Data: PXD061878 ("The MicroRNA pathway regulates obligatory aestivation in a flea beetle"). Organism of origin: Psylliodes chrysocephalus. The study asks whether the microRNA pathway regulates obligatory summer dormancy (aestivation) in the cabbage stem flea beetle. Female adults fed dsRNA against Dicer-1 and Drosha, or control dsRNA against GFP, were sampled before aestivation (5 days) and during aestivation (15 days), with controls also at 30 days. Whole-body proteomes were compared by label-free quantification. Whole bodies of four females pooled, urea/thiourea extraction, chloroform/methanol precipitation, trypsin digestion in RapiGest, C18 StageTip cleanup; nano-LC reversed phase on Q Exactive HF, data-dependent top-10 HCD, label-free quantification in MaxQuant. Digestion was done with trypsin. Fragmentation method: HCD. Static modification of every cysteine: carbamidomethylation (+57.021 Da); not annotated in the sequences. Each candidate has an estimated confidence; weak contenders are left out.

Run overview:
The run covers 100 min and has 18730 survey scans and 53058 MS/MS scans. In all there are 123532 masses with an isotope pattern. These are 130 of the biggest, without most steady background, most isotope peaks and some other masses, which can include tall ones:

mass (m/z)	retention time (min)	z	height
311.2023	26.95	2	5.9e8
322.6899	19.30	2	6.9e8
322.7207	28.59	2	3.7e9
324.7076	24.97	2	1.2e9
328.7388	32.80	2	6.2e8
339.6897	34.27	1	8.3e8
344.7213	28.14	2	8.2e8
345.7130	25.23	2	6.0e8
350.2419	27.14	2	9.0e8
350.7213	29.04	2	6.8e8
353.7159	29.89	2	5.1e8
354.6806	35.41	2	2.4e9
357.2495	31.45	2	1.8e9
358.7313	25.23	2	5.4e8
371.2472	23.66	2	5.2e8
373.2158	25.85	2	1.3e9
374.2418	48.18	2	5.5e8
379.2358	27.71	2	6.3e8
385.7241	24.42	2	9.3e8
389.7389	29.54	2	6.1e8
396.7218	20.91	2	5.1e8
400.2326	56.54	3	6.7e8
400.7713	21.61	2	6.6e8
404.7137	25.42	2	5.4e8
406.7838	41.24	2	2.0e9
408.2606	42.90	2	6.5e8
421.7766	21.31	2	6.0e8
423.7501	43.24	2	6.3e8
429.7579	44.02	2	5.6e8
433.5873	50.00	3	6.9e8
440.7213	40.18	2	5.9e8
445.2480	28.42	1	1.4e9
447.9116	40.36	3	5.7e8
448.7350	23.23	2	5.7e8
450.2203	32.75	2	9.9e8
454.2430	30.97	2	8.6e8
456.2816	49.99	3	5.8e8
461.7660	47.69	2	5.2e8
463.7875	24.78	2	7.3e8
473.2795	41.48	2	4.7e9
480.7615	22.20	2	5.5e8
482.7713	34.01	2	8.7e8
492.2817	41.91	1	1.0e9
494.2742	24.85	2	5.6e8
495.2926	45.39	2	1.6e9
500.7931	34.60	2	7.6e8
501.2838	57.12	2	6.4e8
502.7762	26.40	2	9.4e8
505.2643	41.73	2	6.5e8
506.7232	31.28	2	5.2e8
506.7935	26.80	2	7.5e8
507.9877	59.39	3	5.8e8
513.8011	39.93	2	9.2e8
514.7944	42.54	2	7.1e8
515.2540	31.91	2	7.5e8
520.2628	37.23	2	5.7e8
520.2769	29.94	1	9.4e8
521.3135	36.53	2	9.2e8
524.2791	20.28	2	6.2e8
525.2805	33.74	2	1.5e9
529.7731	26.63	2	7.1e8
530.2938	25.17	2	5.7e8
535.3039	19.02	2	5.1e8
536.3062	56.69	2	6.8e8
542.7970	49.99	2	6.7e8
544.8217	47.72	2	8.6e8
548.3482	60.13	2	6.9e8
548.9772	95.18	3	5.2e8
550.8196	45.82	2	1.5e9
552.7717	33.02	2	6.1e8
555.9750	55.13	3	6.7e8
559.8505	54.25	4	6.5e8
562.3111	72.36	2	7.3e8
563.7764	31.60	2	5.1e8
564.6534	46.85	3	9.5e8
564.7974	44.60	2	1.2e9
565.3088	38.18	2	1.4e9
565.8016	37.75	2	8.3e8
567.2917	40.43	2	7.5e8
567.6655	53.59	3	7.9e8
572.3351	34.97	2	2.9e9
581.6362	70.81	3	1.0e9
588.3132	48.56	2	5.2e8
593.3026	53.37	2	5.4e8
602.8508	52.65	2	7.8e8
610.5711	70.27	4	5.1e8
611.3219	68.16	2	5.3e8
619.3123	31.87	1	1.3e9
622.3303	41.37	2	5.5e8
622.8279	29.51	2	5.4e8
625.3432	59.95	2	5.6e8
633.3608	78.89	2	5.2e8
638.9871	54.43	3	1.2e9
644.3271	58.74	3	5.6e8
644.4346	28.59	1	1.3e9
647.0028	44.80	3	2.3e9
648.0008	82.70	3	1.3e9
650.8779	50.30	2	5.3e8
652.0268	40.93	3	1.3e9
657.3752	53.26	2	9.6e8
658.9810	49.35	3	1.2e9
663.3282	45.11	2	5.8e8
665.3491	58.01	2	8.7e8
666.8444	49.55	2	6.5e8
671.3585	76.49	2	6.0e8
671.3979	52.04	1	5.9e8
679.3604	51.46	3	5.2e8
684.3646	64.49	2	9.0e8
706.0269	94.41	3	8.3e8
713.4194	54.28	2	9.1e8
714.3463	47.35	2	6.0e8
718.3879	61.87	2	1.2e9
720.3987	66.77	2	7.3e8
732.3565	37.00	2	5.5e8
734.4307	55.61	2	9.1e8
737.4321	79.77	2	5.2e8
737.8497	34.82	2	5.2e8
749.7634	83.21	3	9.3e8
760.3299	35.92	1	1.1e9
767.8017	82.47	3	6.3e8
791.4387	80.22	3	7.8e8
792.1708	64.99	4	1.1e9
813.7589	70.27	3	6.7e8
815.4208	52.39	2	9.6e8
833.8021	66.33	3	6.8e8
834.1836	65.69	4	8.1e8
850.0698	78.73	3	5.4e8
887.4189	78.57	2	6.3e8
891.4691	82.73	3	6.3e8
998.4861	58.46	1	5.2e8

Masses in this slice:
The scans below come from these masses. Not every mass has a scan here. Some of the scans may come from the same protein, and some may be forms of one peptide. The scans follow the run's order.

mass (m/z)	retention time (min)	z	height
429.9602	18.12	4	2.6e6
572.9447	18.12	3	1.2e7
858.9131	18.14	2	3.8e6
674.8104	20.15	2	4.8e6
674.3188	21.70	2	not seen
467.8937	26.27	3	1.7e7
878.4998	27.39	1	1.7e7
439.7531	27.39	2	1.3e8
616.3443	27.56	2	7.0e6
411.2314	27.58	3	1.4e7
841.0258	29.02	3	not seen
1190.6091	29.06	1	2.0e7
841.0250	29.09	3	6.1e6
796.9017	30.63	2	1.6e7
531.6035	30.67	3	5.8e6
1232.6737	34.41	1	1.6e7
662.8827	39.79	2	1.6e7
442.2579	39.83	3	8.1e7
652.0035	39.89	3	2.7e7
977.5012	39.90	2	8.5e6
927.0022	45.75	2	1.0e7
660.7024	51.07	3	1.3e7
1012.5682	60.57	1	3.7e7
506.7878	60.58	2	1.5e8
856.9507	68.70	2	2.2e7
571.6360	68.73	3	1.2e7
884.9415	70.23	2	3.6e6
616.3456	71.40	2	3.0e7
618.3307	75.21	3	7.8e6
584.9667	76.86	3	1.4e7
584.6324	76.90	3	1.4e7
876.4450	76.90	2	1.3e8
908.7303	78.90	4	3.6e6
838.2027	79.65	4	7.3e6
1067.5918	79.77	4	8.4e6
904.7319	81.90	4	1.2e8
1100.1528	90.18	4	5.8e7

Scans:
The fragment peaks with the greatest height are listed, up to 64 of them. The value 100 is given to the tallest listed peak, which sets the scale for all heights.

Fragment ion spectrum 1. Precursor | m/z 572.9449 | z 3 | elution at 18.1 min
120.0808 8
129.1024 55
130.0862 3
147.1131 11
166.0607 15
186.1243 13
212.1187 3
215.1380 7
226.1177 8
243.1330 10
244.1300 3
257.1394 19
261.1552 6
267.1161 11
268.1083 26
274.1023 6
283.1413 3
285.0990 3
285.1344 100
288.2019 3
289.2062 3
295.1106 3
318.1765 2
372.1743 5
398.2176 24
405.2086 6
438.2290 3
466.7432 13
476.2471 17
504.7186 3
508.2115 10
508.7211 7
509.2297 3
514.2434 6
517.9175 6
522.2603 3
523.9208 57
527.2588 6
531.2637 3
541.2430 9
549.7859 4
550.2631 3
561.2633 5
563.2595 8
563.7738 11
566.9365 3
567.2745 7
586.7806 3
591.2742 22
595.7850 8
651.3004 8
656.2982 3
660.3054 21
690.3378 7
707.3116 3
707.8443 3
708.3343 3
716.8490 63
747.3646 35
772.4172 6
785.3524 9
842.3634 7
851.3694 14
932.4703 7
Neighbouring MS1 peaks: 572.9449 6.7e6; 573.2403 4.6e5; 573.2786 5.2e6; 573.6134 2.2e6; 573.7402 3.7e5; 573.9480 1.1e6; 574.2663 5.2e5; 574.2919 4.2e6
Proposed peptide: FHIEEEGKGVDASGNK (confidence 99%)
Protein: Phosphoglycerate kinase (PSYICH_LOCUS11783, A0A9P0D9P9)
Fragment annotation:
285.13 b2+
716.85 y14++
523.92 y15+++
129.10 y1-H2O+
747.36 y8+
398.22 b3+
591.27 y6+
660.31 y13++
257.14 a2+
476.25 y5+
466.74 y10++
186.12 internal GK
147.11 y1+
563.77 b10++
243.13 internal IE
785.35 b6+
120.08 imm(F)
595.79 y12++
651.30 y13-H2O++
215.14 internal IE-CO
567.27 parent-NH3+++
842.36 b7+
932.47 y10+
690.34 y7+
527.26 b4+
405.21 y4+
274.10 internal DAS
261.16 y2+
514.24 b9++
372.17 internal IEE
130.09 y1-NH3+
708.33 y14-NH3++
522.26 y11-H2O++
438.23 y9++
656.30 b5+
707.84 y14-H2O++
566.94 parent-H2O+++
244.13 y2-NH3+
586.78 y12-H2O++
531.26 y11++
318.18 y3+

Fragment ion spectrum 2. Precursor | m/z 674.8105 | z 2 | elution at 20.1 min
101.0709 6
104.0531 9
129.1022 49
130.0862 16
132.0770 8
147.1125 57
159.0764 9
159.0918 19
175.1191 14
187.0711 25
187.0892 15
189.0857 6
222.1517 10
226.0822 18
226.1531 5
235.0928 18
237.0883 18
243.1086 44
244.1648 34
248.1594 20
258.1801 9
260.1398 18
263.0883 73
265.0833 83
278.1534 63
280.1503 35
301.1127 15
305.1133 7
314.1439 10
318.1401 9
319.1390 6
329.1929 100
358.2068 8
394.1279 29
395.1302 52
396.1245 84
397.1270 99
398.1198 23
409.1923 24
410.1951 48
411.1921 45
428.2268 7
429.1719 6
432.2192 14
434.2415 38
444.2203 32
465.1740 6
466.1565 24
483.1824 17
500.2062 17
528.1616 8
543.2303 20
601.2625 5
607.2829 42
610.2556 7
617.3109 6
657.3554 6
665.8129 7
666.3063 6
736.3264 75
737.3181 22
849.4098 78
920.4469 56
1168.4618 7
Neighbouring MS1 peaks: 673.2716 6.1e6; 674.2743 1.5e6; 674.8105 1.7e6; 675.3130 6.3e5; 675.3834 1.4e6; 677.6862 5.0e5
Proposed peptide: GENQAIEYN[Deamidated]GPR (confidence 99%)
Protein: Protein disulfide-isomerase (PSYICH_LOCUS9341, A0A9P0GF67)
Fragment annotation:
329.19 y3+
849.41 y7+
736.33 y6+
920.45 y8+
607.28 y5+
444.22 y4+
187.07 b2+
500.21 b5+
483.18 b5-NH3+
301.11 b3+
175.12 y1+
314.14 internal NQA
159.08 a2+
429.17 b4+
101.07 imm(Q)

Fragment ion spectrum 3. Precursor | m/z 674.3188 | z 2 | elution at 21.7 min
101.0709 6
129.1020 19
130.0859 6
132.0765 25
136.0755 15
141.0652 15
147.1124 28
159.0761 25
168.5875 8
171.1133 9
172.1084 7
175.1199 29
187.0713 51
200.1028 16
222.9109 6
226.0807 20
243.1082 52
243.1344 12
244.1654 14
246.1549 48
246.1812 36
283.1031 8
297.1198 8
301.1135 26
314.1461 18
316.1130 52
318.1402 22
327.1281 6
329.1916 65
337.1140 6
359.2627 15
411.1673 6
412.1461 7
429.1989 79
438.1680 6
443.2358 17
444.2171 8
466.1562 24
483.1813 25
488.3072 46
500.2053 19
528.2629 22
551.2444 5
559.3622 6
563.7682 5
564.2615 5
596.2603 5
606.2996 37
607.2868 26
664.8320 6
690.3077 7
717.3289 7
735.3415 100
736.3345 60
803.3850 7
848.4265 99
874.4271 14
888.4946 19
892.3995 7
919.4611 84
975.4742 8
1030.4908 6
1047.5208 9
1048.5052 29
Relative to scan 2, this peptide measures about 0.98 Da lighter. Recurring here: that scan's b2+, b3+, b5+, y1+ and y3+. Moved by the same mass: that scan's y4+ to 443.24, y5+ to 606.30, y6+ to 735.34, y7+ to 848.43, y8+ to 919.46.
Proposed peptide: GENQAIEYNGPR (confidence 99%)
Protein: Protein disulfide-isomerase (PSYICH_LOCUS9341, A0A9P0GF67)
Fragment annotation:
735.34 y6+
848.43 y7+
919.46 y8+
329.19 y3+
243.11 internal NQ
187.07 b2+
606.30 y5+
175.12 y1+
301.11 b3+
159.08 a2+
483.18 b5-NH3+
500.21 b5+
314.15 internal NQA
443.24 y4+
200.10 internal QA
136.08 imm(Y)
243.13 internal IE
1047.52 y9+
283.10 b3-H2O+
717.33 y6-H2O+
172.11 internal QA-CO
412.15 b4-NH3+
101.07 imm(Q)
1030.49 y9-NH3+

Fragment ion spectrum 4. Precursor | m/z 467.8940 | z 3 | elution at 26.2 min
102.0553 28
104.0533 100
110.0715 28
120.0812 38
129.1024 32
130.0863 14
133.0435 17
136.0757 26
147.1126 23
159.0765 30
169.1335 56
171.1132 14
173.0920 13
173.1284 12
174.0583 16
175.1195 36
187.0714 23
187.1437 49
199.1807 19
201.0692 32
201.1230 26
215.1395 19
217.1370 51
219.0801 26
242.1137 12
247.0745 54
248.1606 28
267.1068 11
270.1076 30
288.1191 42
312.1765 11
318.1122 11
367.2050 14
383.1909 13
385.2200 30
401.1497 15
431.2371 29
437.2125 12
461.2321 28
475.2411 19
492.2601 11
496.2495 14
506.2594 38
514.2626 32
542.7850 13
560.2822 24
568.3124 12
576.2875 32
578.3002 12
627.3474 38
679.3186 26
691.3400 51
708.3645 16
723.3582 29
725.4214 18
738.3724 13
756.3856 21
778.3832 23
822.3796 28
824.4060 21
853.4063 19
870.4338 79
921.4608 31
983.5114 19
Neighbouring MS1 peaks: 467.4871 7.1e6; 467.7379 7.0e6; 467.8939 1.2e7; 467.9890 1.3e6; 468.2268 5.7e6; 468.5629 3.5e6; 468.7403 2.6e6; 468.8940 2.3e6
Proposed peptide: unidentified

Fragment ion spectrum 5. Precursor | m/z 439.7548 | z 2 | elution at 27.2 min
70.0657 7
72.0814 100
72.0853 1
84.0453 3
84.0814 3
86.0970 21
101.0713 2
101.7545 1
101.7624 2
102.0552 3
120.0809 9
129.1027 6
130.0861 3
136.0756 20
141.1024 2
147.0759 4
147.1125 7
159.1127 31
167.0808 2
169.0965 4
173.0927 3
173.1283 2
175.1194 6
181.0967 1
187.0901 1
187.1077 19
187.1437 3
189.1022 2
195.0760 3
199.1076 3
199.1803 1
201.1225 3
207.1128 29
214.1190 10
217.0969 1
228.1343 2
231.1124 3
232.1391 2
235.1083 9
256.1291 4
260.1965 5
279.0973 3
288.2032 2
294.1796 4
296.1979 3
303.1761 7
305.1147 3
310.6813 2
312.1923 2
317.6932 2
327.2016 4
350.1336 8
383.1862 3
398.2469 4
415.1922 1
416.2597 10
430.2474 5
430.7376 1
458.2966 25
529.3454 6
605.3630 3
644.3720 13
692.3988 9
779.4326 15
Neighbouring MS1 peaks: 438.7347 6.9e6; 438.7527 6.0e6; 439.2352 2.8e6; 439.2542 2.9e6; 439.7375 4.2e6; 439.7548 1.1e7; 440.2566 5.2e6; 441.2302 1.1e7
Proposed peptide: VSSFPTIK (confidence 99%)
Protein: Protein disulfide-isomerase (PSYICH_LOCUS9341, A0A9P0GF67)
Fragment annotation:
72.08 imm(V)
159.11 a2+
207.11 internal SF-CO
458.30 y4+
86.10 imm(L/I)
187.11 b2+
779.43 y7+
692.40 y6+
235.11 internal SF
120.08 imm(F)
70.07 imm(P)
147.11 y1+
129.10 y1-H2O+
260.20 y2+
294.18 y5-H2O++
169.10 b2-H2O+
256.13 b3-H2O+
84.08 imm(K-NH3)
199.11 internal PT
605.36 y5+
130.09 y1-NH3+
312.19 internal PTI
181.10 internal PT-H2O
217.10 internal SF-H2O

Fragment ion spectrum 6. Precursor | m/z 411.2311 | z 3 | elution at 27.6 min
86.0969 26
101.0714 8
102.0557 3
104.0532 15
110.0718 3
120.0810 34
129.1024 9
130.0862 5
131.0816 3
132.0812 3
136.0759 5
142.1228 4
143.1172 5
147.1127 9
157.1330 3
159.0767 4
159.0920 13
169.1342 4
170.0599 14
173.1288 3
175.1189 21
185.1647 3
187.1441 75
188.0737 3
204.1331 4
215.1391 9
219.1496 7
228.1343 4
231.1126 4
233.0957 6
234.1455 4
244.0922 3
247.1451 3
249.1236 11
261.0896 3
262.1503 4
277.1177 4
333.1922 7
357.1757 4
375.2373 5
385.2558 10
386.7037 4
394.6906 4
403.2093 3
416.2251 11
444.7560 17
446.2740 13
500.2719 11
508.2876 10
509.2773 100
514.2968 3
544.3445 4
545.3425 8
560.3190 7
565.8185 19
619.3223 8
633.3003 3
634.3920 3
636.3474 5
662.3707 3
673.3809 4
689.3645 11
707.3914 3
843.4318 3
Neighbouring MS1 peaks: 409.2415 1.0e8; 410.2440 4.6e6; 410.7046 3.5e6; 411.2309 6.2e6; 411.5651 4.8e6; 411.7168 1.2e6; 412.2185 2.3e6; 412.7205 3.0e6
Proposed peptide: TIEAFREPLR (confidence 99%)
Protein: Phosphoglycerate kinase (PSYICH_LOCUS11783, A0A9P0D9P9)
Fragment annotation:
509.28 y8++
187.14 a2+
120.08 imm(F)
86.10 imm(L/I)
175.12 y1+
565.82 y9++
444.76 y7++
500.27 y8-H2O++
385.26 y3+
215.14 b2+
514.30 y4+
102.06 imm(E)

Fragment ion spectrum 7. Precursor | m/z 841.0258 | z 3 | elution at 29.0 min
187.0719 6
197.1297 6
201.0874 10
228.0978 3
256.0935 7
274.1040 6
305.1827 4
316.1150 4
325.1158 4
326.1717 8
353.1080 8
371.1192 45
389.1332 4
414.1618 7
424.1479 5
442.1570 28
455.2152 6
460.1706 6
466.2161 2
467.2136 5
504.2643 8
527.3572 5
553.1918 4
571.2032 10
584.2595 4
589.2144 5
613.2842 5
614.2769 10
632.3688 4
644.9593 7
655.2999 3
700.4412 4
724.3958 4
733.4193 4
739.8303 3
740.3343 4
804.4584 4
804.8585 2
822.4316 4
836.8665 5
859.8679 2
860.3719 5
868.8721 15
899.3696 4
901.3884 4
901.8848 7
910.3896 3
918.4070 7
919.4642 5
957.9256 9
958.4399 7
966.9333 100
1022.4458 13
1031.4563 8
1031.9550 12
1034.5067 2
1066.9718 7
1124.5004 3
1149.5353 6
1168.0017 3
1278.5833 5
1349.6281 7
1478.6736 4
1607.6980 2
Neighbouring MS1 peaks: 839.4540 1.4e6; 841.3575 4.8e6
Proposed peptide: EGSDAEPVEEEAEDDDATKKDEL (confidence 99%)
Protein: Protein disulfide-isomerase (PSYICH_LOCUS9341, A0A9P0GF67)
Fragment annotation:
966.93 y17++
371.12 b4-H2O+
442.16 b5-H2O+
868.87 y15++
1022.45 y18-H2O++
1031.96 y18++ iso1
201.09 internal AE
571.20 b6-H2O+
957.93 y17-H2O++
1031.46 y18++
326.17 internal EPV
504.26 y4+
918.41 y16++
256.09 b3-H2O+
1066.97 y19++
958.44 y17-NH3++
1349.63 y12+
187.07 b2+
1149.54 y10+
197.13 internal PV
274.10 b3+
455.22 internal EPVE
460.17 b5+
919.46 y8+
1278.58 y11+
860.37 y15-NH3++
589.21 b6+
389.13 b4+
584.26 internal PVEEE
804.46 y7+
316.12 internal DAE
740.33 y13++ iso1
632.37 y5+
733.42 y6+
1478.67 y13+
655.30 internal PVEEEA
1124.50 y20++
1168.00 y21++
739.83 y13++
1034.51 y9+
859.87 y15-H2O++
1607.70 y14+

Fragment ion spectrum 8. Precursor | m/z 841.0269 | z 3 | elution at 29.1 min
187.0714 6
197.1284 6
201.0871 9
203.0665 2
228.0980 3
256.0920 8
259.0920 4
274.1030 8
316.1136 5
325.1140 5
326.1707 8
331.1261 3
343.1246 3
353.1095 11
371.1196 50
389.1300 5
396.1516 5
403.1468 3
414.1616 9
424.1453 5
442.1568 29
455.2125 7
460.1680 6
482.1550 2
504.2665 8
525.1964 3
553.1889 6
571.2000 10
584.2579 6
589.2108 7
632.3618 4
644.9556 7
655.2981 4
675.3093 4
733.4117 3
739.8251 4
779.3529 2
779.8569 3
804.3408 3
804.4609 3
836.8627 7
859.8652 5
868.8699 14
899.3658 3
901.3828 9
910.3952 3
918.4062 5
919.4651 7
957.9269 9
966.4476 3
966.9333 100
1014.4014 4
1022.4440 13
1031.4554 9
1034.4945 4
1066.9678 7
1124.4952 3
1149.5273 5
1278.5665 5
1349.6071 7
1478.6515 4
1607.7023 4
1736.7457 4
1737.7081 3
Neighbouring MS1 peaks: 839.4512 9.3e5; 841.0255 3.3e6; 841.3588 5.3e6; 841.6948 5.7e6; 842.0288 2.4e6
Same precursor as scan 7 and at about the same time. Recurring here: that scan's y13++, y14+, y15++, y16++, y17++, y18++, y19++ and y20++.
Proposed peptide: EGSDAEPVEEEAEDDDATKKDEL (confidence 99%)
Protein: Protein disulfide-isomerase (PSYICH_LOCUS9341, A0A9P0GF67)
Fragment annotation:
966.93 y17++
371.12 b4-H2O+
442.16 b5-H2O+
868.87 y15++
1022.44 y18-H2O++
571.20 b6-H2O+
201.09 internal AE
1031.46 y18++
957.93 y17-H2O++
326.17 internal EPV
256.09 b3-H2O+
504.27 y4+
274.10 b3+
455.21 internal EPVE
1349.61 y12+
1066.97 y19++
589.21 b6+
919.47 y8+
584.26 internal PVEEE
460.17 b5+
197.13 internal PV
187.07 b2+
316.11 internal DAE
1149.53 y10+
918.41 y16++
1278.57 y11+
389.13 b4+
859.87 y15-H2O++
655.30 internal PVEEEA
1736.75 y15+
1034.49 y9+
632.36 y5+
739.83 y13++
1607.70 y14+
259.09 internal EE
1478.65 y13+
675.31 y12++
1124.50 y20++
804.34 y14++
733.41 y6+
331.13 internal GSDA
403.15 internal SDAE
203.07 internal SD

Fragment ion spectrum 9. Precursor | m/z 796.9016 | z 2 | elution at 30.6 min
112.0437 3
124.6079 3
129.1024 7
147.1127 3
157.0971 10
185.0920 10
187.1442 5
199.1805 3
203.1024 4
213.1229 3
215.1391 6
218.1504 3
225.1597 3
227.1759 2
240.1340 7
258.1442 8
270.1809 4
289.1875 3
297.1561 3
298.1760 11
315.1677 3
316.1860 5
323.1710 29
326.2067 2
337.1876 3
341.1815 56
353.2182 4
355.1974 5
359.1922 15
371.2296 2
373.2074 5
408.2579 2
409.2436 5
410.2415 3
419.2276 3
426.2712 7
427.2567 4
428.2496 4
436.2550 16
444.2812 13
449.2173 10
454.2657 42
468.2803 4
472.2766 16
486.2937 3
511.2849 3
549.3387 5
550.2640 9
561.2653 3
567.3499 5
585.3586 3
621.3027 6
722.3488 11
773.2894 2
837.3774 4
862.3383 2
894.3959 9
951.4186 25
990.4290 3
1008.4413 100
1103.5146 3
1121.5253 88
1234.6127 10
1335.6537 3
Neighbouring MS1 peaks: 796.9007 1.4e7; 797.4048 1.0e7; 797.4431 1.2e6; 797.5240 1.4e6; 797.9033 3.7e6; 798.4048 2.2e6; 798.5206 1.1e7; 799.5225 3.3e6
Proposed peptide: GVTTIIGGGDTATCAAK (confidence 99%)
Protein: Phosphoglycerate kinase (PSYICH_LOCUS11783, A0A9P0D9P9)
Fragment annotation:
1008.44 y11+
1121.53 y12+
341.18 b4-H2O+
454.27 b5-H2O+
951.42 y10+
472.28 b5+
359.19 b4+
444.28 a5+
298.18 internal TTI-H2O
722.35 y7+
1234.61 y13+
157.10 b2+
449.22 y4+
185.09 internal TT-H2O
550.26 y5+
894.40 y9+
258.14 b3+
240.13 b3-H2O+
129.10 a2+
215.14 internal TI
621.30 y6+
567.35 b6-H2O+
187.14 internal TI-CO
316.19 internal TTI
837.38 y8+
203.10 internal TT
990.43 y11-H2O+
199.18 internal II-CO
147.11 y1+
585.36 b6+
1335.65 y14+
1103.51 y12-H2O+
218.15 y2+
289.19 y3+
561.27 y12++
227.18 internal II

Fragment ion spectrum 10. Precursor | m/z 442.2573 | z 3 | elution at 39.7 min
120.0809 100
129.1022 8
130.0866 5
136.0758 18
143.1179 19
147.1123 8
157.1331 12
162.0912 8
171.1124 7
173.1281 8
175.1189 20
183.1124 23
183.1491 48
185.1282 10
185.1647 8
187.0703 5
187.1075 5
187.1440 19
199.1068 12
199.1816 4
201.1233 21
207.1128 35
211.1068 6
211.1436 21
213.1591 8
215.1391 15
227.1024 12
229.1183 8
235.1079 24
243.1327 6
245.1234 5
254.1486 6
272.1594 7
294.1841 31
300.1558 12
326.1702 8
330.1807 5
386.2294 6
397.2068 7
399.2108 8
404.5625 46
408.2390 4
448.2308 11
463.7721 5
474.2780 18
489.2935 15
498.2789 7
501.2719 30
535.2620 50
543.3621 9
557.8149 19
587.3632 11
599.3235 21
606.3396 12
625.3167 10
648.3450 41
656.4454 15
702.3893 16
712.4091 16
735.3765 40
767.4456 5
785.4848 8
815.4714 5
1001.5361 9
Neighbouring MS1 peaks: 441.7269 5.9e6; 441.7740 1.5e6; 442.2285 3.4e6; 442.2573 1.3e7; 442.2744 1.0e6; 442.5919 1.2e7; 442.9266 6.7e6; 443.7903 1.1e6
Proposed peptide: LPIDALDLGNKR (confidence 99%)
Protein: Phosphoglycerate kinase (PSYICH_LOCUS11783, A0A9P0D9P9)
Fragment annotation:
183.15 a2+
404.56 y11+++
294.18 y5++
501.27 y9++
211.14 b2+
175.12 y1+
557.81 y10++
474.28 y4+
702.39 y6+
606.34 y11++
300.16 internal IDA
587.36 y5+
625.32 internal PIDALD
1001.54 y9+
326.17 internal PID
397.21 internal PIDA
815.47 y7+
408.24 y7++
Likely also present: FSISWSR/2 at m/z 441.73, with b2+ 235.11, y3+ 448.23, y4+ 535.26, y5+ 648.35, y6+ 735.38

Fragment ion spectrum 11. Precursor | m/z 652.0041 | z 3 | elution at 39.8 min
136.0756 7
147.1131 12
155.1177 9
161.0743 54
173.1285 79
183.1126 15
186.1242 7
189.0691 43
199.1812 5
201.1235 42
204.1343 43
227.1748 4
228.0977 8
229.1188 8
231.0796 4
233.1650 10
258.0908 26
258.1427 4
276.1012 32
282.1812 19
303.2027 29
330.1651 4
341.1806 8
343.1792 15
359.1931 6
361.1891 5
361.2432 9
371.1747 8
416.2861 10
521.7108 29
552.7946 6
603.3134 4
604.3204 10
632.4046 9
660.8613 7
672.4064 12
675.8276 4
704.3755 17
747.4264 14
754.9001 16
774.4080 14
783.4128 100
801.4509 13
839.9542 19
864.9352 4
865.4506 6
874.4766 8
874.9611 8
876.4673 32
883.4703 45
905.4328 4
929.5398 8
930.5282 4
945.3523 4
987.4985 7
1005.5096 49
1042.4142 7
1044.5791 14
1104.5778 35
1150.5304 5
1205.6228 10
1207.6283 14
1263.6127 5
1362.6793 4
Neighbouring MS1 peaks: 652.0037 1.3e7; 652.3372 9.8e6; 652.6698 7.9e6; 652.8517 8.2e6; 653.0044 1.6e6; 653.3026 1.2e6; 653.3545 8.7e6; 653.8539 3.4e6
Proposed peptide: GMSIGTSLYDKEGAQIVGK (confidence 99%)
Protein: Phosphoglycerate kinase (PSYICH_LOCUS11783, A0A9P0D9P9)
Fragment annotation:
783.41 y15++
161.07 a2+
883.47 y17++
189.07 b2+
204.13 y2+
276.10 b3+
303.20 y3+
258.09 b3-H2O+
839.95 y16++
704.38 y13++
754.90 y14++
774.41 y15-H2O++
1207.63 y11+
1044.58 y10+
801.45 y8+
147.11 y1+
672.41 y7+
604.32 y11++
416.29 y4+
929.54 y9+
874.96 y17-NH3++
371.17 b4-H2O+
136.08 imm(Y)
660.86 y12++
186.12 y2-H2O+
359.19 internal SIGT
258.14 internal KE
Likely also present: VTVEEDGTITIK/2 at m/z 652.85, with b2+ 201.12, y3+ 361.24, y7+ 747.43, y8+ 876.47, y9+ 1005.51, y10+ 1104.58, y11+ 1205.62

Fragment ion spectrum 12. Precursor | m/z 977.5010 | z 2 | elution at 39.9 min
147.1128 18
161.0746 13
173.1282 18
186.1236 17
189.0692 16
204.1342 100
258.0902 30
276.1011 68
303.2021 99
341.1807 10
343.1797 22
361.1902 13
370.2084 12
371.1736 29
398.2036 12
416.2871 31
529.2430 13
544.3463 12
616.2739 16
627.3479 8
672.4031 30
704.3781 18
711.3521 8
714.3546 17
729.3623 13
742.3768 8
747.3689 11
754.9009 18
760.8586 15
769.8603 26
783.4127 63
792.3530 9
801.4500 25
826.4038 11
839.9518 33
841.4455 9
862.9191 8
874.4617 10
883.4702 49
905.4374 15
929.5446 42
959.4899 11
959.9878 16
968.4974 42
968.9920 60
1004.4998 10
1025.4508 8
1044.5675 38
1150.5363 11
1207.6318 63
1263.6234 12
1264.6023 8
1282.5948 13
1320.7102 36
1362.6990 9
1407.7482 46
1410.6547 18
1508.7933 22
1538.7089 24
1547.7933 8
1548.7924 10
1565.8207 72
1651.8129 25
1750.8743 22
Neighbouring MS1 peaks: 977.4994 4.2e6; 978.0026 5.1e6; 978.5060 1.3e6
Same neutral mass as scan 11, at another charge and at about the same time. The peaks in common include that scan's y9+, y10+, y11+, y13++, y14++, y15++, y16++ and y17++.
Proposed peptide: GMSIGTSLYDKEGAQIVGK (confidence 99%)
Protein: Phosphoglycerate kinase (PSYICH_LOCUS11783, A0A9P0D9P9)
Fragment annotation:
204.13 y2+
303.20 y3+
1565.82 y15+
276.10 b3+
1207.63 y11+
783.41 y15++
968.99 parent-NH3++
883.47 y17++
1407.75 y13+
929.54 y9+
968.50 parent-H2O++
1044.57 y10+
1320.71 y12+
839.95 y16++
416.29 y4+
672.40 y7+
258.09 b3-H2O+
371.17 b4-H2O+
769.86 b15++
1651.81 b16+
801.45 y8+
1538.71 b15+
1750.87 b17+
1508.79 y14+
754.90 y14++
147.11 y1+
704.38 y13++
1410.65 b14+
186.12 y2-H2O+
616.27 b7-H2O+
189.07 b2+
760.86 b15-H2O++
1282.59 b12+
729.36 b8-H2O+
161.07 a2+
529.24 b6-H2O+
370.21 internal GAQI
544.35 y5+
826.40 b16++
747.37 b8+
1548.79 y15-NH3+
874.46 y17-H2O++
1547.79 y15-H2O+

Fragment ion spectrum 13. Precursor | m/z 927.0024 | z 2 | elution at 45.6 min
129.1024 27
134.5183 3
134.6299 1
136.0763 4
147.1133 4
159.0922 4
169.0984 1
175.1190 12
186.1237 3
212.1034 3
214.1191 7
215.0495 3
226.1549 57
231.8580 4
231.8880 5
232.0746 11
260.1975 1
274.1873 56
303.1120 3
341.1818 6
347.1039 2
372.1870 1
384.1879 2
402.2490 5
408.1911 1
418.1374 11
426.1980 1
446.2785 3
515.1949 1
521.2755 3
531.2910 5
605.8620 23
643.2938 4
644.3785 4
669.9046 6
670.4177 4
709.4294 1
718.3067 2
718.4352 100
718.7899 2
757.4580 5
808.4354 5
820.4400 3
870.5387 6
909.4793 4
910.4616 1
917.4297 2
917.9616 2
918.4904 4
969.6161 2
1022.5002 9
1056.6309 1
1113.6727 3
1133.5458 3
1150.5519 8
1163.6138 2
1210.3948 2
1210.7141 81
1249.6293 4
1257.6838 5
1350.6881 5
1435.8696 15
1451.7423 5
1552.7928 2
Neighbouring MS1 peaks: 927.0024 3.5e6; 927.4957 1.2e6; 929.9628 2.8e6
Proposed peptide: ACADPKPGSVILLENLR (confidence 99%)
Protein: Phosphoglycerate kinase (PSYICH_LOCUS11783, A0A9P0D9P9)
Fragment annotation:
718.44 y13++
1210.71 y11+
226.15 internal PK
605.86 y11++
1435.87 y13+
175.12 y1+
418.14 b4+
232.07 b2+
341.18 internal DPK
870.54 y7+
669.90 y12++
757.46 y6+
402.25 y3+
531.29 y4+
1451.74 b14+
918.49 parent-NH3++
643.29 b6+
644.38 y5+
1113.67 y10+
303.11 b3+
347.10 internal CAD
969.62 y8+
1056.63 y9+
709.43 y13-H2O++
515.19 b5+

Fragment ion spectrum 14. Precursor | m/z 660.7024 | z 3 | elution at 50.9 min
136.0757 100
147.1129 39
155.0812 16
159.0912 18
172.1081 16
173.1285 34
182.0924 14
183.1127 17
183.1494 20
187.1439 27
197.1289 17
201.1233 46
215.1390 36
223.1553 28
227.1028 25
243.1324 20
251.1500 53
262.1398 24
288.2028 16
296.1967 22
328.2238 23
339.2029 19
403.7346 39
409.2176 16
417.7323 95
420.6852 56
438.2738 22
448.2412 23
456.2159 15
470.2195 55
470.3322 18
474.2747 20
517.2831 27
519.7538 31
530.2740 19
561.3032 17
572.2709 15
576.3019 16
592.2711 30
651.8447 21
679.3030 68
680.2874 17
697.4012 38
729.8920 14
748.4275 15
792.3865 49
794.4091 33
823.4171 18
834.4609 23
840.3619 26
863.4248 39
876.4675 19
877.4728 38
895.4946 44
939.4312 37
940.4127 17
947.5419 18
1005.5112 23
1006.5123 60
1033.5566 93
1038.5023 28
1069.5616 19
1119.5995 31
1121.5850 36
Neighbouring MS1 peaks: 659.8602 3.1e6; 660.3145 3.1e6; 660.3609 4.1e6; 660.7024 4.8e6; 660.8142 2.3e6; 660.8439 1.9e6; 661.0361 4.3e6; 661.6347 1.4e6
Proposed peptide: KNNVQIHLPLDFITAEK (confidence 90%)
Protein: Phosphoglycerate kinase (PSYICH_LOCUS11783, A0A9P0D9P9)
Fragment annotation:
417.73 b7++
1033.56 y9+
147.11 y1+
697.40 b6+
517.28 y9++
834.46 b7+
448.24 y4+
474.27 b8++
823.42 y7+
947.54 b8+
409.22 b7-NH3++

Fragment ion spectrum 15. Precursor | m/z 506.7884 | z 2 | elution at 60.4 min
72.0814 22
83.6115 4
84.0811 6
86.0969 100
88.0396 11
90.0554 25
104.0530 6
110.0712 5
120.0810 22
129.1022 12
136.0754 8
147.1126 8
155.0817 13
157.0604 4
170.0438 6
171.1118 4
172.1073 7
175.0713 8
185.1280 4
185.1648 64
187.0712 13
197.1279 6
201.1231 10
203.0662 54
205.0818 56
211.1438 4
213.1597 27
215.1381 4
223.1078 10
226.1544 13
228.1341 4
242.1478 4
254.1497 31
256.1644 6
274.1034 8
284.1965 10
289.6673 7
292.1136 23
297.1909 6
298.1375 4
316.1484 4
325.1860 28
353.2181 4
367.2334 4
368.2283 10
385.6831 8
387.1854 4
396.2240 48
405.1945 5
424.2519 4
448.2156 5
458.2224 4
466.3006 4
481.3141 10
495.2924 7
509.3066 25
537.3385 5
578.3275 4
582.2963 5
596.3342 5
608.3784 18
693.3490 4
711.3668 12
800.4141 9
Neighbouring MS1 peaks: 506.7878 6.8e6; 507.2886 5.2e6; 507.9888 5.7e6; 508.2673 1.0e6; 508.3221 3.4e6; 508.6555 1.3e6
Proposed peptide: VLPGVAALSDA (confidence 99%)
Protein: Phosphoglycerate kinase (PSYICH_LOCUS11783, A0A9P0D9P9)
Fragment annotation:
86.10 imm(L/I)
185.16 a2+
205.08 y2+
203.07 internal SD
396.22 internal PGVAA
254.15 internal PGV
325.19 internal PGVA
213.16 b2+
509.31 internal PGVAAL
90.06 y1+
292.11 y3+
72.08 imm(V)
608.38 b7+
187.07 y2-H2O+
155.08 internal PG
88.04 imm(D)
201.12 internal LS
800.41 y9+
175.07 internal SD-CO
274.10 y3-H2O+
256.16 internal AAL
537.34 b6+
405.19 y4+
185.13 internal AL
171.11 internal VA
298.14 internal LSD-H2O
316.15 internal LSD
211.14 internal LP
367.23 b4+
466.30 b5+
458.22 y5-H2O+
387.19 y4-H2O+
242.15 internal VAA
228.13 internal GVA

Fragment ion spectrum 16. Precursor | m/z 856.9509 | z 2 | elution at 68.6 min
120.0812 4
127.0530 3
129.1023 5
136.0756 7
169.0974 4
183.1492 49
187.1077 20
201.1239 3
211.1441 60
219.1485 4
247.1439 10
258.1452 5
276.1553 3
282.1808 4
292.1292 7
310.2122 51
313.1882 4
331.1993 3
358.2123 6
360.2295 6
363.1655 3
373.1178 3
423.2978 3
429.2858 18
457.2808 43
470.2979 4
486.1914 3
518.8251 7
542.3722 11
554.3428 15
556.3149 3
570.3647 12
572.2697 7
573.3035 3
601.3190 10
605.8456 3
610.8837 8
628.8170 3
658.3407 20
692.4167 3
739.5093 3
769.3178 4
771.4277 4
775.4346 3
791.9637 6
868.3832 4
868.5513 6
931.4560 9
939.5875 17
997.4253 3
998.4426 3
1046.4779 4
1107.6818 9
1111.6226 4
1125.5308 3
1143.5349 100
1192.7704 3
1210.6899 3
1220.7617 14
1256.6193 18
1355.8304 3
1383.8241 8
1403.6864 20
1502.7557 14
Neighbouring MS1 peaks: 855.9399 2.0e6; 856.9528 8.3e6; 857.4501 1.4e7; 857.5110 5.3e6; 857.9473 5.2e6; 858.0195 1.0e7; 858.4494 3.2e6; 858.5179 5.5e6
Proposed peptide: PIVFLPDCIGPEVEK (confidence 99%)
Protein: Phosphoglycerate kinase (PSYICH_LOCUS11783, A0A9P0D9P9)
Fragment annotation:
1143.53 y10+
211.14 b2+
310.21 b3+
183.15 a2+
457.28 b4+
658.34 y6+
1403.69 y12+
429.29 a4+
1256.62 y11+
1502.76 y13+
570.36 b5+
542.37 a5+
247.14 internal VF
601.32 y5+
931.46 y8+
572.27 y10++
358.21 internal FLP
360.23 internal IVF
258.15 y2-H2O+
129.10 y1-H2O+
120.08 imm(F)
771.43 y7+
1046.48 y9+
219.15 internal VF-CO
628.82 y11++
276.16 y2+
1125.53 y10-H2O+
373.12 internal PDC

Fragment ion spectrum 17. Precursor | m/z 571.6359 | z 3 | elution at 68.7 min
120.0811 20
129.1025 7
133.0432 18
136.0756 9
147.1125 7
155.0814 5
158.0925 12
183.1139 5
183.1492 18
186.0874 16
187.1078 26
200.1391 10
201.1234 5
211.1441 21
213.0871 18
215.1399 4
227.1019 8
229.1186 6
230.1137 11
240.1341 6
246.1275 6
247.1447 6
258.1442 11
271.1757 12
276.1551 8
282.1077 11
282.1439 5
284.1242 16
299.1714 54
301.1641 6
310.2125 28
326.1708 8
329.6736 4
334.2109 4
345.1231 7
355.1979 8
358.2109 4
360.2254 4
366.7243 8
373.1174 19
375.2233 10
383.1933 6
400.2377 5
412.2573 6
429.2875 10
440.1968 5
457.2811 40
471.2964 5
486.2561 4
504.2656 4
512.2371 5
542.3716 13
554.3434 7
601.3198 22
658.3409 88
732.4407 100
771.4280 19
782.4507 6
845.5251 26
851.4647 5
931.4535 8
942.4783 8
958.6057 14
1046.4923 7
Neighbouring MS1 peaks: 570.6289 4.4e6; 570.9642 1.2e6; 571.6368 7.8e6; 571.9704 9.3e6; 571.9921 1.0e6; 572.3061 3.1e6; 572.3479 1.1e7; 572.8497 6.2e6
Same neutral mass as scan 16, in a different charge state and at about the same time. Recurring here: scan 16's b3+, b4+, y2+, y5+, y6+, y7+, y8+ and y9+.
Proposed peptide: PIVFLPDCIGPEVEK (confidence 99%)
Protein: Phosphoglycerate kinase (PSYICH_LOCUS11783, A0A9P0D9P9)
Fragment annotation:
658.34 y6+
457.28 b4+
310.21 b3+
601.32 y5+
211.14 b2+
120.08 imm(F)
771.43 y7+
373.12 internal PDC
133.04 imm(C(cam))
183.15 a2+
284.12 internal GPE
258.14 y2-H2O+
429.29 a4+
375.22 y3+
276.16 y2+
326.17 internal LPD
942.48 b8+
931.45 y8+
129.10 y1-H2O+
1046.49 y9+
147.11 y1+
383.19 internal GPEV
782.45 b7+
301.16 y5++
329.67 y6++
504.27 y4+
486.26 y4-H2O+
358.21 internal FLP
360.23 internal IVF

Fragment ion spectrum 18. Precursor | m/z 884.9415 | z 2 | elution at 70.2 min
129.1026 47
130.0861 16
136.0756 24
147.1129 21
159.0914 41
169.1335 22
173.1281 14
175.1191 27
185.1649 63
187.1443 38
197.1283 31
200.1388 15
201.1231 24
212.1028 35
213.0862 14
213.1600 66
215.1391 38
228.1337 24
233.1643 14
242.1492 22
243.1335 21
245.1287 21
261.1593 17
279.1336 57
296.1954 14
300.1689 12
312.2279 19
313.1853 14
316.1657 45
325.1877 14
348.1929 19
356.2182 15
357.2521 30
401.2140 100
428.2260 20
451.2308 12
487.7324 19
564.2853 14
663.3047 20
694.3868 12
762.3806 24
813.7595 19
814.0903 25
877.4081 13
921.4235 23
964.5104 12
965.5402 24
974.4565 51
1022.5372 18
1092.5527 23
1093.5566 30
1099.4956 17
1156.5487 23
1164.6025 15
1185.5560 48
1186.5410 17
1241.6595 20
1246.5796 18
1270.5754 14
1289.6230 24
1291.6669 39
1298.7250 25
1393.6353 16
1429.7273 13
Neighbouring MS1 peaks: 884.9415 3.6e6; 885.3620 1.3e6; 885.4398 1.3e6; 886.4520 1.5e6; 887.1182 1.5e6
Proposed peptide: VIVWNGPM[Oxidation]GVFEFEK isolated at M+1 (confidence 80%)
Protein: Phosphoglycerate kinase (PSYICH_LOCUS11783, A0A9P0D9P9), if the peptide is right
Fragment annotation:
213.16 b2+
185.16 a2+
129.10 y1-H2O+
159.09 imm(W)
147.11 y1+
312.23 b3+
130.09 y1-NH3+
1270.58 y11+

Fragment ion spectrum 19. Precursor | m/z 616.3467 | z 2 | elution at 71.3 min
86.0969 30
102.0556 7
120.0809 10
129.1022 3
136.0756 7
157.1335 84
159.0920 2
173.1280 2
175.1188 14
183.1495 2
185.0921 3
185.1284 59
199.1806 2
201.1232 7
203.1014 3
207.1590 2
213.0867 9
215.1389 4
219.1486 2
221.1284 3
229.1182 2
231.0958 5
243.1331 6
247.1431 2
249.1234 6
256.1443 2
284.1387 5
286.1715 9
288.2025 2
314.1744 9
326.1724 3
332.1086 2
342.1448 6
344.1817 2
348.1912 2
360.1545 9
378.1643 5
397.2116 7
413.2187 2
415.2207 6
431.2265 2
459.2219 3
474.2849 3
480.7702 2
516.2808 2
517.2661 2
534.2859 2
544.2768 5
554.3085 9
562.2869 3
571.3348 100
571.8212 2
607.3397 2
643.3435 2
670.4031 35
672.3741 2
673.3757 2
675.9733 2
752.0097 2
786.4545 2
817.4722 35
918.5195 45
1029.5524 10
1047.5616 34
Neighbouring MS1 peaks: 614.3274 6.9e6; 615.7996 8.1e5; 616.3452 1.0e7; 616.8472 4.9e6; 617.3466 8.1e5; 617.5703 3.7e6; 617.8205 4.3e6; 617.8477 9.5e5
Proposed peptide: TIEAFREPLR (confidence 90%)
Protein: Phosphoglycerate kinase (PSYICH_LOCUS11783, A0A9P0D9P9)
Fragment annotation:
817.47 y6+
670.40 y5+
86.10 imm(L/I)
175.12 y1+
120.08 imm(F)
397.21 b4-H2O+
102.06 imm(E)
415.22 b4+
544.28 b5-H2O+
215.14 b2+
562.29 b5+
326.17 b3-H2O+
288.20 y2+
344.18 b3+
607.34 parent-H2O++

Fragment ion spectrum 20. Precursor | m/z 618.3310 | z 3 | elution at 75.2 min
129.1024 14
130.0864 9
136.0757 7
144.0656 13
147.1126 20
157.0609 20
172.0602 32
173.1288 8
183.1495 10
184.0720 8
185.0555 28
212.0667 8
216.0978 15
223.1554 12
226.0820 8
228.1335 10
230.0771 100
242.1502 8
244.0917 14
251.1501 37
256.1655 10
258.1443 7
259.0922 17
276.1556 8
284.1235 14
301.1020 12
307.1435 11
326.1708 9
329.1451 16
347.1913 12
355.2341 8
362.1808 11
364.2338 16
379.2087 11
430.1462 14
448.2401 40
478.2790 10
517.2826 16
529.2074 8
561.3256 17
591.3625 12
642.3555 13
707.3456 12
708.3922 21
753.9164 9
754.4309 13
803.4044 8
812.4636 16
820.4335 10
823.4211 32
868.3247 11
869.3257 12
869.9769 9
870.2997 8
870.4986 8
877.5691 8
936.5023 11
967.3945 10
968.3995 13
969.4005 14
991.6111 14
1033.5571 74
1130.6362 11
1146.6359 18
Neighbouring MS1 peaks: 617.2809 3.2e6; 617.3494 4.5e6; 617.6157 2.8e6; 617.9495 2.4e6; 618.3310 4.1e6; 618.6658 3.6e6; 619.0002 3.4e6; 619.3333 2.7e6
Compared with scan 14, this peptide measures about 127.11 Da lighter. The peaks in common include scan 14's y1+, y4+, y7+, y9+ and y9++. Shifted by that mass: that scan's b7+ to 707.35 (b6+ here), b8+ to 820.43 (b7+ here).
Proposed peptide: NN[Deamidated]VQIHLPLDFITAEK (confidence 80%) / N[Deamidated]NVQIHLPLDFITAEK (confidence 15%)
Too few site-determining ions to place the modification firmly.
Protein: Phosphoglycerate kinase (PSYICH_LOCUS11783, A0A9P0D9P9)
Fragment annotation (best match):
230.08 b2+
1033.56 y9+
448.24 y4+
251.15 internal IH
823.42 y7+
708.39 y6+
147.11 y1+
1146.64 y10+
561.33 y5+
329.15 b3+
812.46 y14++
517.28 y9++
364.23 internal IHL
129.10 y1-H2O+
642.36 y11++
707.35 b6+
223.16 internal IH-CO
347.19 y3+
936.50 y8+
379.21 internal QIH
478.28 internal VQIH
820.43 b7+
228.13 internal VQ
326.17 internal PLD
869.98 y15++
753.92 y13-H2O++
130.09 y1-NH3+
276.16 y2+
242.15 internal QI
212.07 b2-H2O+
803.40 b7-NH3+
258.14 y2-H2O+

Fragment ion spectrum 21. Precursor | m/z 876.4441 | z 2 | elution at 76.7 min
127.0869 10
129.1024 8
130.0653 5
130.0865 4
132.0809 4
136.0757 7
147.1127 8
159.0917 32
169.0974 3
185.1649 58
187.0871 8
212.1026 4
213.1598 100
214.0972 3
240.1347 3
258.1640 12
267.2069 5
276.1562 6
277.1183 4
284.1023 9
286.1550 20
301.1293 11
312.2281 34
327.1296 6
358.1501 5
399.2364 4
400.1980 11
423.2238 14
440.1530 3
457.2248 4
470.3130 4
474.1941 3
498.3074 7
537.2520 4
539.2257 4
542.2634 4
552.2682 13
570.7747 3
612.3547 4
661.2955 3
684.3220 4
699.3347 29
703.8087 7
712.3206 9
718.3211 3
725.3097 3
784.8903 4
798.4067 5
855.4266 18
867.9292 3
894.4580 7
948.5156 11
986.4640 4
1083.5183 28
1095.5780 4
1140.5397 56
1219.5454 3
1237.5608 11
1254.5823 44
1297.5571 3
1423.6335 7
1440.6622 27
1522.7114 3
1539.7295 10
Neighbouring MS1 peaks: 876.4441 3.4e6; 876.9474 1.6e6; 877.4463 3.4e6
Proposed peptide: VIVWNGPMGVFEFEK (confidence 99%)
Protein: Phosphoglycerate kinase (PSYICH_LOCUS11783, A0A9P0D9P9)
Fragment annotation:
213.16 b2+
185.16 a2+
1140.54 y10+
1254.58 y11+
312.23 b3+
159.09 imm(W)
699.33 y5+
1083.52 y9+
1440.66 y12+
286.16 internal VW
855.43 y7+
423.22 y3+
552.27 y4+
400.20 internal VWN
301.13 internal WN
1237.56 y11-NH3+
1539.73 y13+
712.32 y12-NH3++
129.10 y1-H2O+
147.11 y1+
498.31 b4+
1423.63 y12-NH3+
276.16 y2+
798.41 y6+
358.15 internal WNG
277.12 internal FE
542.26 y9++
612.35 b5+
470.31 a4+
130.09 y1-NH3+
986.46 y8+
399.24 internal IVW
867.93 parent-NH3++
1522.71 y13-NH3+
570.77 y10++

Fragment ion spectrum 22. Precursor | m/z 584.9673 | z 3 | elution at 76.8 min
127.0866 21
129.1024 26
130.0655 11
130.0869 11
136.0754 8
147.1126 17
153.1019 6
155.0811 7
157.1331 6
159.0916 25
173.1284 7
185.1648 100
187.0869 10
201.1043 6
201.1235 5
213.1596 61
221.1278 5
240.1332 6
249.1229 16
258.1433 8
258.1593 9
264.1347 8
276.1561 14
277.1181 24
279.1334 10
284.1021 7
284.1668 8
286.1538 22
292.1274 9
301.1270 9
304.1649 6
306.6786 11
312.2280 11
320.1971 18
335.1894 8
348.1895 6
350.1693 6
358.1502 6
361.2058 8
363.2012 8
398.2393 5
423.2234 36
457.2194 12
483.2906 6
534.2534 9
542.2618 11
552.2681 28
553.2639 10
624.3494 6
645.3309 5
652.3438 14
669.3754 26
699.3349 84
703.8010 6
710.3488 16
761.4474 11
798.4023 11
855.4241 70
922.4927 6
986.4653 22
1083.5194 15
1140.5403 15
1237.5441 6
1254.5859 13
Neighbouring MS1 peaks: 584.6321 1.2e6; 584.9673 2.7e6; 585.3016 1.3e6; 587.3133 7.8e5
Proposed peptide: VIVWNGPMGVFEFEK isolated at M+1 (confidence 99%)
Protein: Phosphoglycerate kinase (PSYICH_LOCUS11783, A0A9P0D9P9)
Fragment annotation:
185.16 a2+
699.33 y5+
855.42 y7+
213.16 b2+
423.22 y3+
552.27 y4+
669.38 b6+
129.10 y1-H2O+
159.09 imm(W)
277.12 internal FE
986.47 y8+
286.15 internal VW
127.09 internal GP-CO
147.11 y1+
249.12 internal FE-CO
1140.54 y10+
1083.52 y9+
652.34 b6-NH3+
276.16 y2+
1254.59 y11+
457.22 internal VWNG
798.40 y6+
130.09 y1-NH3+
542.26 y9++
130.07 y2-NH3++
312.23 b3+
534.25 y4-H2O+
258.16 internal VW-CO
301.13 internal WN
258.14 y2-H2O+
155.08 internal GP
358.15 internal WNG
304.16 internal GVF
350.17 y5++

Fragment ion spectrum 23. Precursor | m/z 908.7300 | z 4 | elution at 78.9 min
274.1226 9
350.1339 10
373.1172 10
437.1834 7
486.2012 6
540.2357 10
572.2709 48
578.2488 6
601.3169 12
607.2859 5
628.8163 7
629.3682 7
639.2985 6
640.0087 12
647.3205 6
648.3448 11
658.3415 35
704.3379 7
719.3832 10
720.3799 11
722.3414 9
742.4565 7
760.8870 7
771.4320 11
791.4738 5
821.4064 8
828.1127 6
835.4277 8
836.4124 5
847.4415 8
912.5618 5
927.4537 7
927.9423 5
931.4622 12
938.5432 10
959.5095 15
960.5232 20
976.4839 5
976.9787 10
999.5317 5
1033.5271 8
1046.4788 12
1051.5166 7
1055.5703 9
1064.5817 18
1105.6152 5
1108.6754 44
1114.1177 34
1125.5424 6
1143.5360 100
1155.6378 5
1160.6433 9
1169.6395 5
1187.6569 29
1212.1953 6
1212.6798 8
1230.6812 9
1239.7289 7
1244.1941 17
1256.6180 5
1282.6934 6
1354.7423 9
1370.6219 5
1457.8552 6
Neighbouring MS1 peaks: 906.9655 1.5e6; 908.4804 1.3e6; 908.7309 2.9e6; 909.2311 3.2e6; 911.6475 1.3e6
Proposed peptide: YTM[Oxidation]KPVVSELENLLQRPIVFLPDCIGPEVEK isolated at M+2 (confidence 98%)
Protein: Phosphoglycerate kinase (PSYICH_LOCUS11783, A0A9P0D9P9)
Fragment annotation:
1143.54 y10+
572.27 y10++
658.34 y6+
1114.12 b19++
1187.66 b20++
1064.58 b18++
1244.19 b21++
959.51 b16++
931.46 y8+
601.32 y5+
1046.48 y9+
640.01 b16+++
771.43 y7+
373.12 internal PDC
1160.64 y20-NH3++
274.12 internal CI
1055.57 y18++
1354.74 y23++
835.43 b7+
704.34 b12++
628.82 y11++
760.89 b13++
1051.52 b9+
647.32 b11++
1125.54 y10-H2O+
486.20 internal LPDC
999.53 b17-NH3++
1256.62 y11+
1105.62 b19-NH3++

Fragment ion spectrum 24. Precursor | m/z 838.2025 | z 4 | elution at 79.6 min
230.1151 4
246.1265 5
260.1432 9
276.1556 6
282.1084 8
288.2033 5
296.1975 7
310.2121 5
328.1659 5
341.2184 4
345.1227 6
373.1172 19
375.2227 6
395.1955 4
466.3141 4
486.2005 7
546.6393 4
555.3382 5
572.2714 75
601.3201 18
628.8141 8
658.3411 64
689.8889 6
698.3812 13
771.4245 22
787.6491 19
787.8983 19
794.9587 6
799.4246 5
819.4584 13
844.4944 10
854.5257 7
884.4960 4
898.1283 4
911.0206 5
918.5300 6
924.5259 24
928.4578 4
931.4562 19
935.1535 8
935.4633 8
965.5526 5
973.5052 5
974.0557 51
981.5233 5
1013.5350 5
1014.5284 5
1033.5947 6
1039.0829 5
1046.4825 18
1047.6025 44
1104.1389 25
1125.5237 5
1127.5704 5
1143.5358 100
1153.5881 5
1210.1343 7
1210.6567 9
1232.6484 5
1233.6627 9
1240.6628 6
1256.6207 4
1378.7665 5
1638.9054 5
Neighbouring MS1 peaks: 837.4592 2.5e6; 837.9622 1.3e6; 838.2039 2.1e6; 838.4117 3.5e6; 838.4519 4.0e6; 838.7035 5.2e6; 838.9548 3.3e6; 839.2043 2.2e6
Against scan 16, the neutral mass is about 1636.89 Da heavier. Shared peaks include that scan's y6+, y7+, y8+, y9+, y10+, y10++, y11+ and y11++.
Proposed peptide: MKPVVSELENLLQRPIVFLPDCIGPEVEK (confidence 99%)
Protein: Phosphoglycerate kinase (PSYICH_LOCUS11783, A0A9P0D9P9)
Fragment annotation:
1143.54 y10+
572.27 y10++
658.34 y6+
974.06 b17++
1047.60 b18++
1104.14 b19++
924.53 b16++
771.42 y7+
931.46 y8+
373.12 internal PDC
601.32 y5+
1046.48 y9+
819.46 b14++
260.14 b2+
1233.66 y21++
628.81 y11++
486.20 internal LPDC
296.20 internal PVV
375.22 y3+
276.16 y2+
1240.66 b11+
310.21 internal PIV
1013.54 b9+
1125.52 y10-H2O+
1127.57 b10+
965.55 b17-NH3++
1039.08 b18-NH3++
799.42 y14-H2O++
555.34 b5+
1256.62 y11+
466.31 internal RPIV
884.50 b8+
341.22 internal NLL
546.64 b14+++

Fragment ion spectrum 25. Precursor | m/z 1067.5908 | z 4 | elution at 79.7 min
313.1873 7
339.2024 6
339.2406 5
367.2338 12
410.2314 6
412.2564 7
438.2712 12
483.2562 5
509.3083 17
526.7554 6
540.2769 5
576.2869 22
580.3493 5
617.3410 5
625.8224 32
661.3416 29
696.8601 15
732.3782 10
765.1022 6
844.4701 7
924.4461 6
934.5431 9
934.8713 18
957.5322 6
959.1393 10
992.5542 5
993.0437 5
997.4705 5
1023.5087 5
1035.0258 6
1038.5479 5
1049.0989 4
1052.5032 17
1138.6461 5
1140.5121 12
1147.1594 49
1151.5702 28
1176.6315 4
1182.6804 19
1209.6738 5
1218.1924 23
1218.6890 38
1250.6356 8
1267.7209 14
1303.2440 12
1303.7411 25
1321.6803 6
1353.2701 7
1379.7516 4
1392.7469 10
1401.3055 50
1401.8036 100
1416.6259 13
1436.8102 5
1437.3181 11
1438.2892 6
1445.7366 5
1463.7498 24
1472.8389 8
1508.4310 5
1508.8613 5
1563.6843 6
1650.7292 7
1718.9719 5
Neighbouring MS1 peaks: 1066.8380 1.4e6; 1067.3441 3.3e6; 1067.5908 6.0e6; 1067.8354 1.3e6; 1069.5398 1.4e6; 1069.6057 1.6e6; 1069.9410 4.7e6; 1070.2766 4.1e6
Proposed peptide: not identified

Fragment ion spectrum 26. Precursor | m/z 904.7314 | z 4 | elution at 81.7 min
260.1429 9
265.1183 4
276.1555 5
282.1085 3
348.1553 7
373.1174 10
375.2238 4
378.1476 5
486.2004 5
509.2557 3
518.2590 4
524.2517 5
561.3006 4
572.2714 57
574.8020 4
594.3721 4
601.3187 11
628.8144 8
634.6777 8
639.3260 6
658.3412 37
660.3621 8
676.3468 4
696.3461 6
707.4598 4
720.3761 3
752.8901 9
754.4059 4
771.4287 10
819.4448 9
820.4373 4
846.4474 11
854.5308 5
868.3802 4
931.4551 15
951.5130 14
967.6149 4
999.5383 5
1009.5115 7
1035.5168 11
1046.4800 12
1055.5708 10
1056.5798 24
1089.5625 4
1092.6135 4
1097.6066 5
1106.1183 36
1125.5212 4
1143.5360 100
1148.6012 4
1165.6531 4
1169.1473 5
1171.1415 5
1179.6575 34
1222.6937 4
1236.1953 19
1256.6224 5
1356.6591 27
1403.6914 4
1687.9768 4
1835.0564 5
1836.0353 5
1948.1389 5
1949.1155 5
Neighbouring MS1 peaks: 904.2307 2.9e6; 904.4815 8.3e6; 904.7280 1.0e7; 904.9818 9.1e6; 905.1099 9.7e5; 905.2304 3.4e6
Proposed peptide: YTMKPVVSELENLLQRPIVFLPDCIGPEVEK isolated at M+2 (confidence 99%)
Protein: Phosphoglycerate kinase (PSYICH_LOCUS11783, A0A9P0D9P9)
Fragment annotation:
1143.54 y10+
572.27 y10++
658.34 y6+
1106.12 b19++
1179.66 b20++
1056.58 b18++
1236.20 b21++
931.46 y8+
951.51 b16++
1046.48 y9+
1035.52 b9+
601.32 y5+
1055.57 y18++
373.12 internal PDC
771.43 y7+
260.14 internal MK
819.44 b7+
752.89 b13++
628.81 y11++
634.68 b16+++
696.35 b12++
639.33 b11++
1171.14 b20-NH3++
378.15 b3-H2O+
486.20 internal LPDC
1256.62 y11+
276.16 y2+
1097.61 b19-NH3++
524.25 b4+
265.12 b2+
518.26 b9++
1403.69 y12+
574.80 b10++
1125.52 y10-H2O+
375.22 y3+
754.41 y7-NH3+
1148.60 b10+
720.38 b6+
509.26 b9-H2O++

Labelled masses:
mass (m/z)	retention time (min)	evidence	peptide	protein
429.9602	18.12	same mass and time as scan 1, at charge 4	FHIEEEGKGVDASGNK	Phosphoglycerate kinase (A0A9P0D9P9)
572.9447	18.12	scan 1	FHIEEEGKGVDASGNK	Phosphoglycerate kinase (A0A9P0D9P9)
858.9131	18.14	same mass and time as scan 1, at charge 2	FHIEEEGKGVDASGNK	Phosphoglycerate kinase (A0A9P0D9P9)
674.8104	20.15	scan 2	GENQAIEYN[Deamidated]GPR	Protein disulfide-isomerase (A0A9P0GF67)
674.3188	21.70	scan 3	GENQAIEYNGPR	Protein disulfide-isomerase (A0A9P0GF67)
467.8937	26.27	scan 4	unknown	-
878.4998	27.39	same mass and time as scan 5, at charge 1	VSSFPTIK	Protein disulfide-isomerase (A0A9P0GF67)
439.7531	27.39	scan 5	VSSFPTIK	Protein disulfide-isomerase (A0A9P0GF67)
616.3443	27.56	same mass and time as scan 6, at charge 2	TIEAFREPLR	Phosphoglycerate kinase (A0A9P0D9P9)
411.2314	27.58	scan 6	TIEAFREPLR	Phosphoglycerate kinase (A0A9P0D9P9)
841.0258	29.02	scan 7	EGSDAEPVEEEAEDDDATKKDEL	Protein disulfide-isomerase (A0A9P0GF67)
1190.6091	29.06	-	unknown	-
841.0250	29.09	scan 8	EGSDAEPVEEEAEDDDATKKDEL	Protein disulfide-isomerase (A0A9P0GF67)
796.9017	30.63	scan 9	GVTTIIGGGDTATCAAK	Phosphoglycerate kinase (A0A9P0D9P9)
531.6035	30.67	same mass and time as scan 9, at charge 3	GVTTIIGGGDTATCAAK	Phosphoglycerate kinase (A0A9P0D9P9)
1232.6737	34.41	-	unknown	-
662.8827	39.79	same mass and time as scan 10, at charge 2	LPIDALDLGNKR	Phosphoglycerate kinase (A0A9P0D9P9)
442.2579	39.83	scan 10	LPIDALDLGNKR	Phosphoglycerate kinase (A0A9P0D9P9)
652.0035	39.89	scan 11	GMSIGTSLYDKEGAQIVGK	Phosphoglycerate kinase (A0A9P0D9P9)
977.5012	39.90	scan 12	GMSIGTSLYDKEGAQIVGK	Phosphoglycerate kinase (A0A9P0D9P9)
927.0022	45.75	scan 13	ACADPKPGSVILLENLR	Phosphoglycerate kinase (A0A9P0D9P9)
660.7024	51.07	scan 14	KNNVQIHLPLDFITAEK	Phosphoglycerate kinase (A0A9P0D9P9)
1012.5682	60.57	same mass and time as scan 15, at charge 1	VLPGVAALSDA	Phosphoglycerate kinase (A0A9P0D9P9)
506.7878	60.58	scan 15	VLPGVAALSDA	Phosphoglycerate kinase (A0A9P0D9P9)
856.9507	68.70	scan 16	PIVFLPDCIGPEVEK	Phosphoglycerate kinase (A0A9P0D9P9)
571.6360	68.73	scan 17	PIVFLPDCIGPEVEK	Phosphoglycerate kinase (A0A9P0D9P9)
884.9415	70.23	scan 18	VIVWNGPM[Oxidation]GVFEFEK isolated at M+1 (uncertain)	Phosphoglycerate kinase (A0A9P0D9P9), if the peptide is right
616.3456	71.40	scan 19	TIEAFREPLR	Phosphoglycerate kinase (A0A9P0D9P9)
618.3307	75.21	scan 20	NN[Deamidated]VQIHLPLDFITAEK (site uncertain)	Phosphoglycerate kinase (A0A9P0D9P9)
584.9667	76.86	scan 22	VIVWNGPMGVFEFEK isolated at M+1	Phosphoglycerate kinase (A0A9P0D9P9)
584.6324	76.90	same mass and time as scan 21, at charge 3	VIVWNGPMGVFEFEK	Phosphoglycerate kinase (A0A9P0D9P9)
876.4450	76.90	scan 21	VIVWNGPMGVFEFEK	Phosphoglycerate kinase (A0A9P0D9P9)
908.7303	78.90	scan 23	YTM[Oxidation]KPVVSELENLLQRPIVFLPDCIGPEVEK isolated at M+2	Phosphoglycerate kinase (A0A9P0D9P9)
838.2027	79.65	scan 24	MKPVVSELENLLQRPIVFLPDCIGPEVEK	Phosphoglycerate kinase (A0A9P0D9P9)
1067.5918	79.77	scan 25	unknown	-
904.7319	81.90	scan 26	YTMKPVVSELENLLQRPIVFLPDCIGPEVEK isolated at M+2	Phosphoglycerate kinase (A0A9P0D9P9)
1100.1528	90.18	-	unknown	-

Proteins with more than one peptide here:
- Scans 1, 6, 9, 10, 11, 12, 13, 14, 15, 16, 17, 19, 20, 21, 22, 23, 24 and 26: 13 peptides of Phosphoglycerate kinase (PSYICH_LOCUS11783, A0A9P0D9P9). These scans cover residues 35-46, 103-166, 277-295, 302-318, 347-356, 360-374, 393-409 and 434-444 of its 444 residues. Scan 18 may belong here too.
- Scans 2, 3, 5, 7 and 8: 3 peptides of Protein disulfide-isomerase (PSYICH_LOCUS9341, A0A9P0GF67). These scans cover residues 438-445, 450-461 and 476-498 of its 498 residues.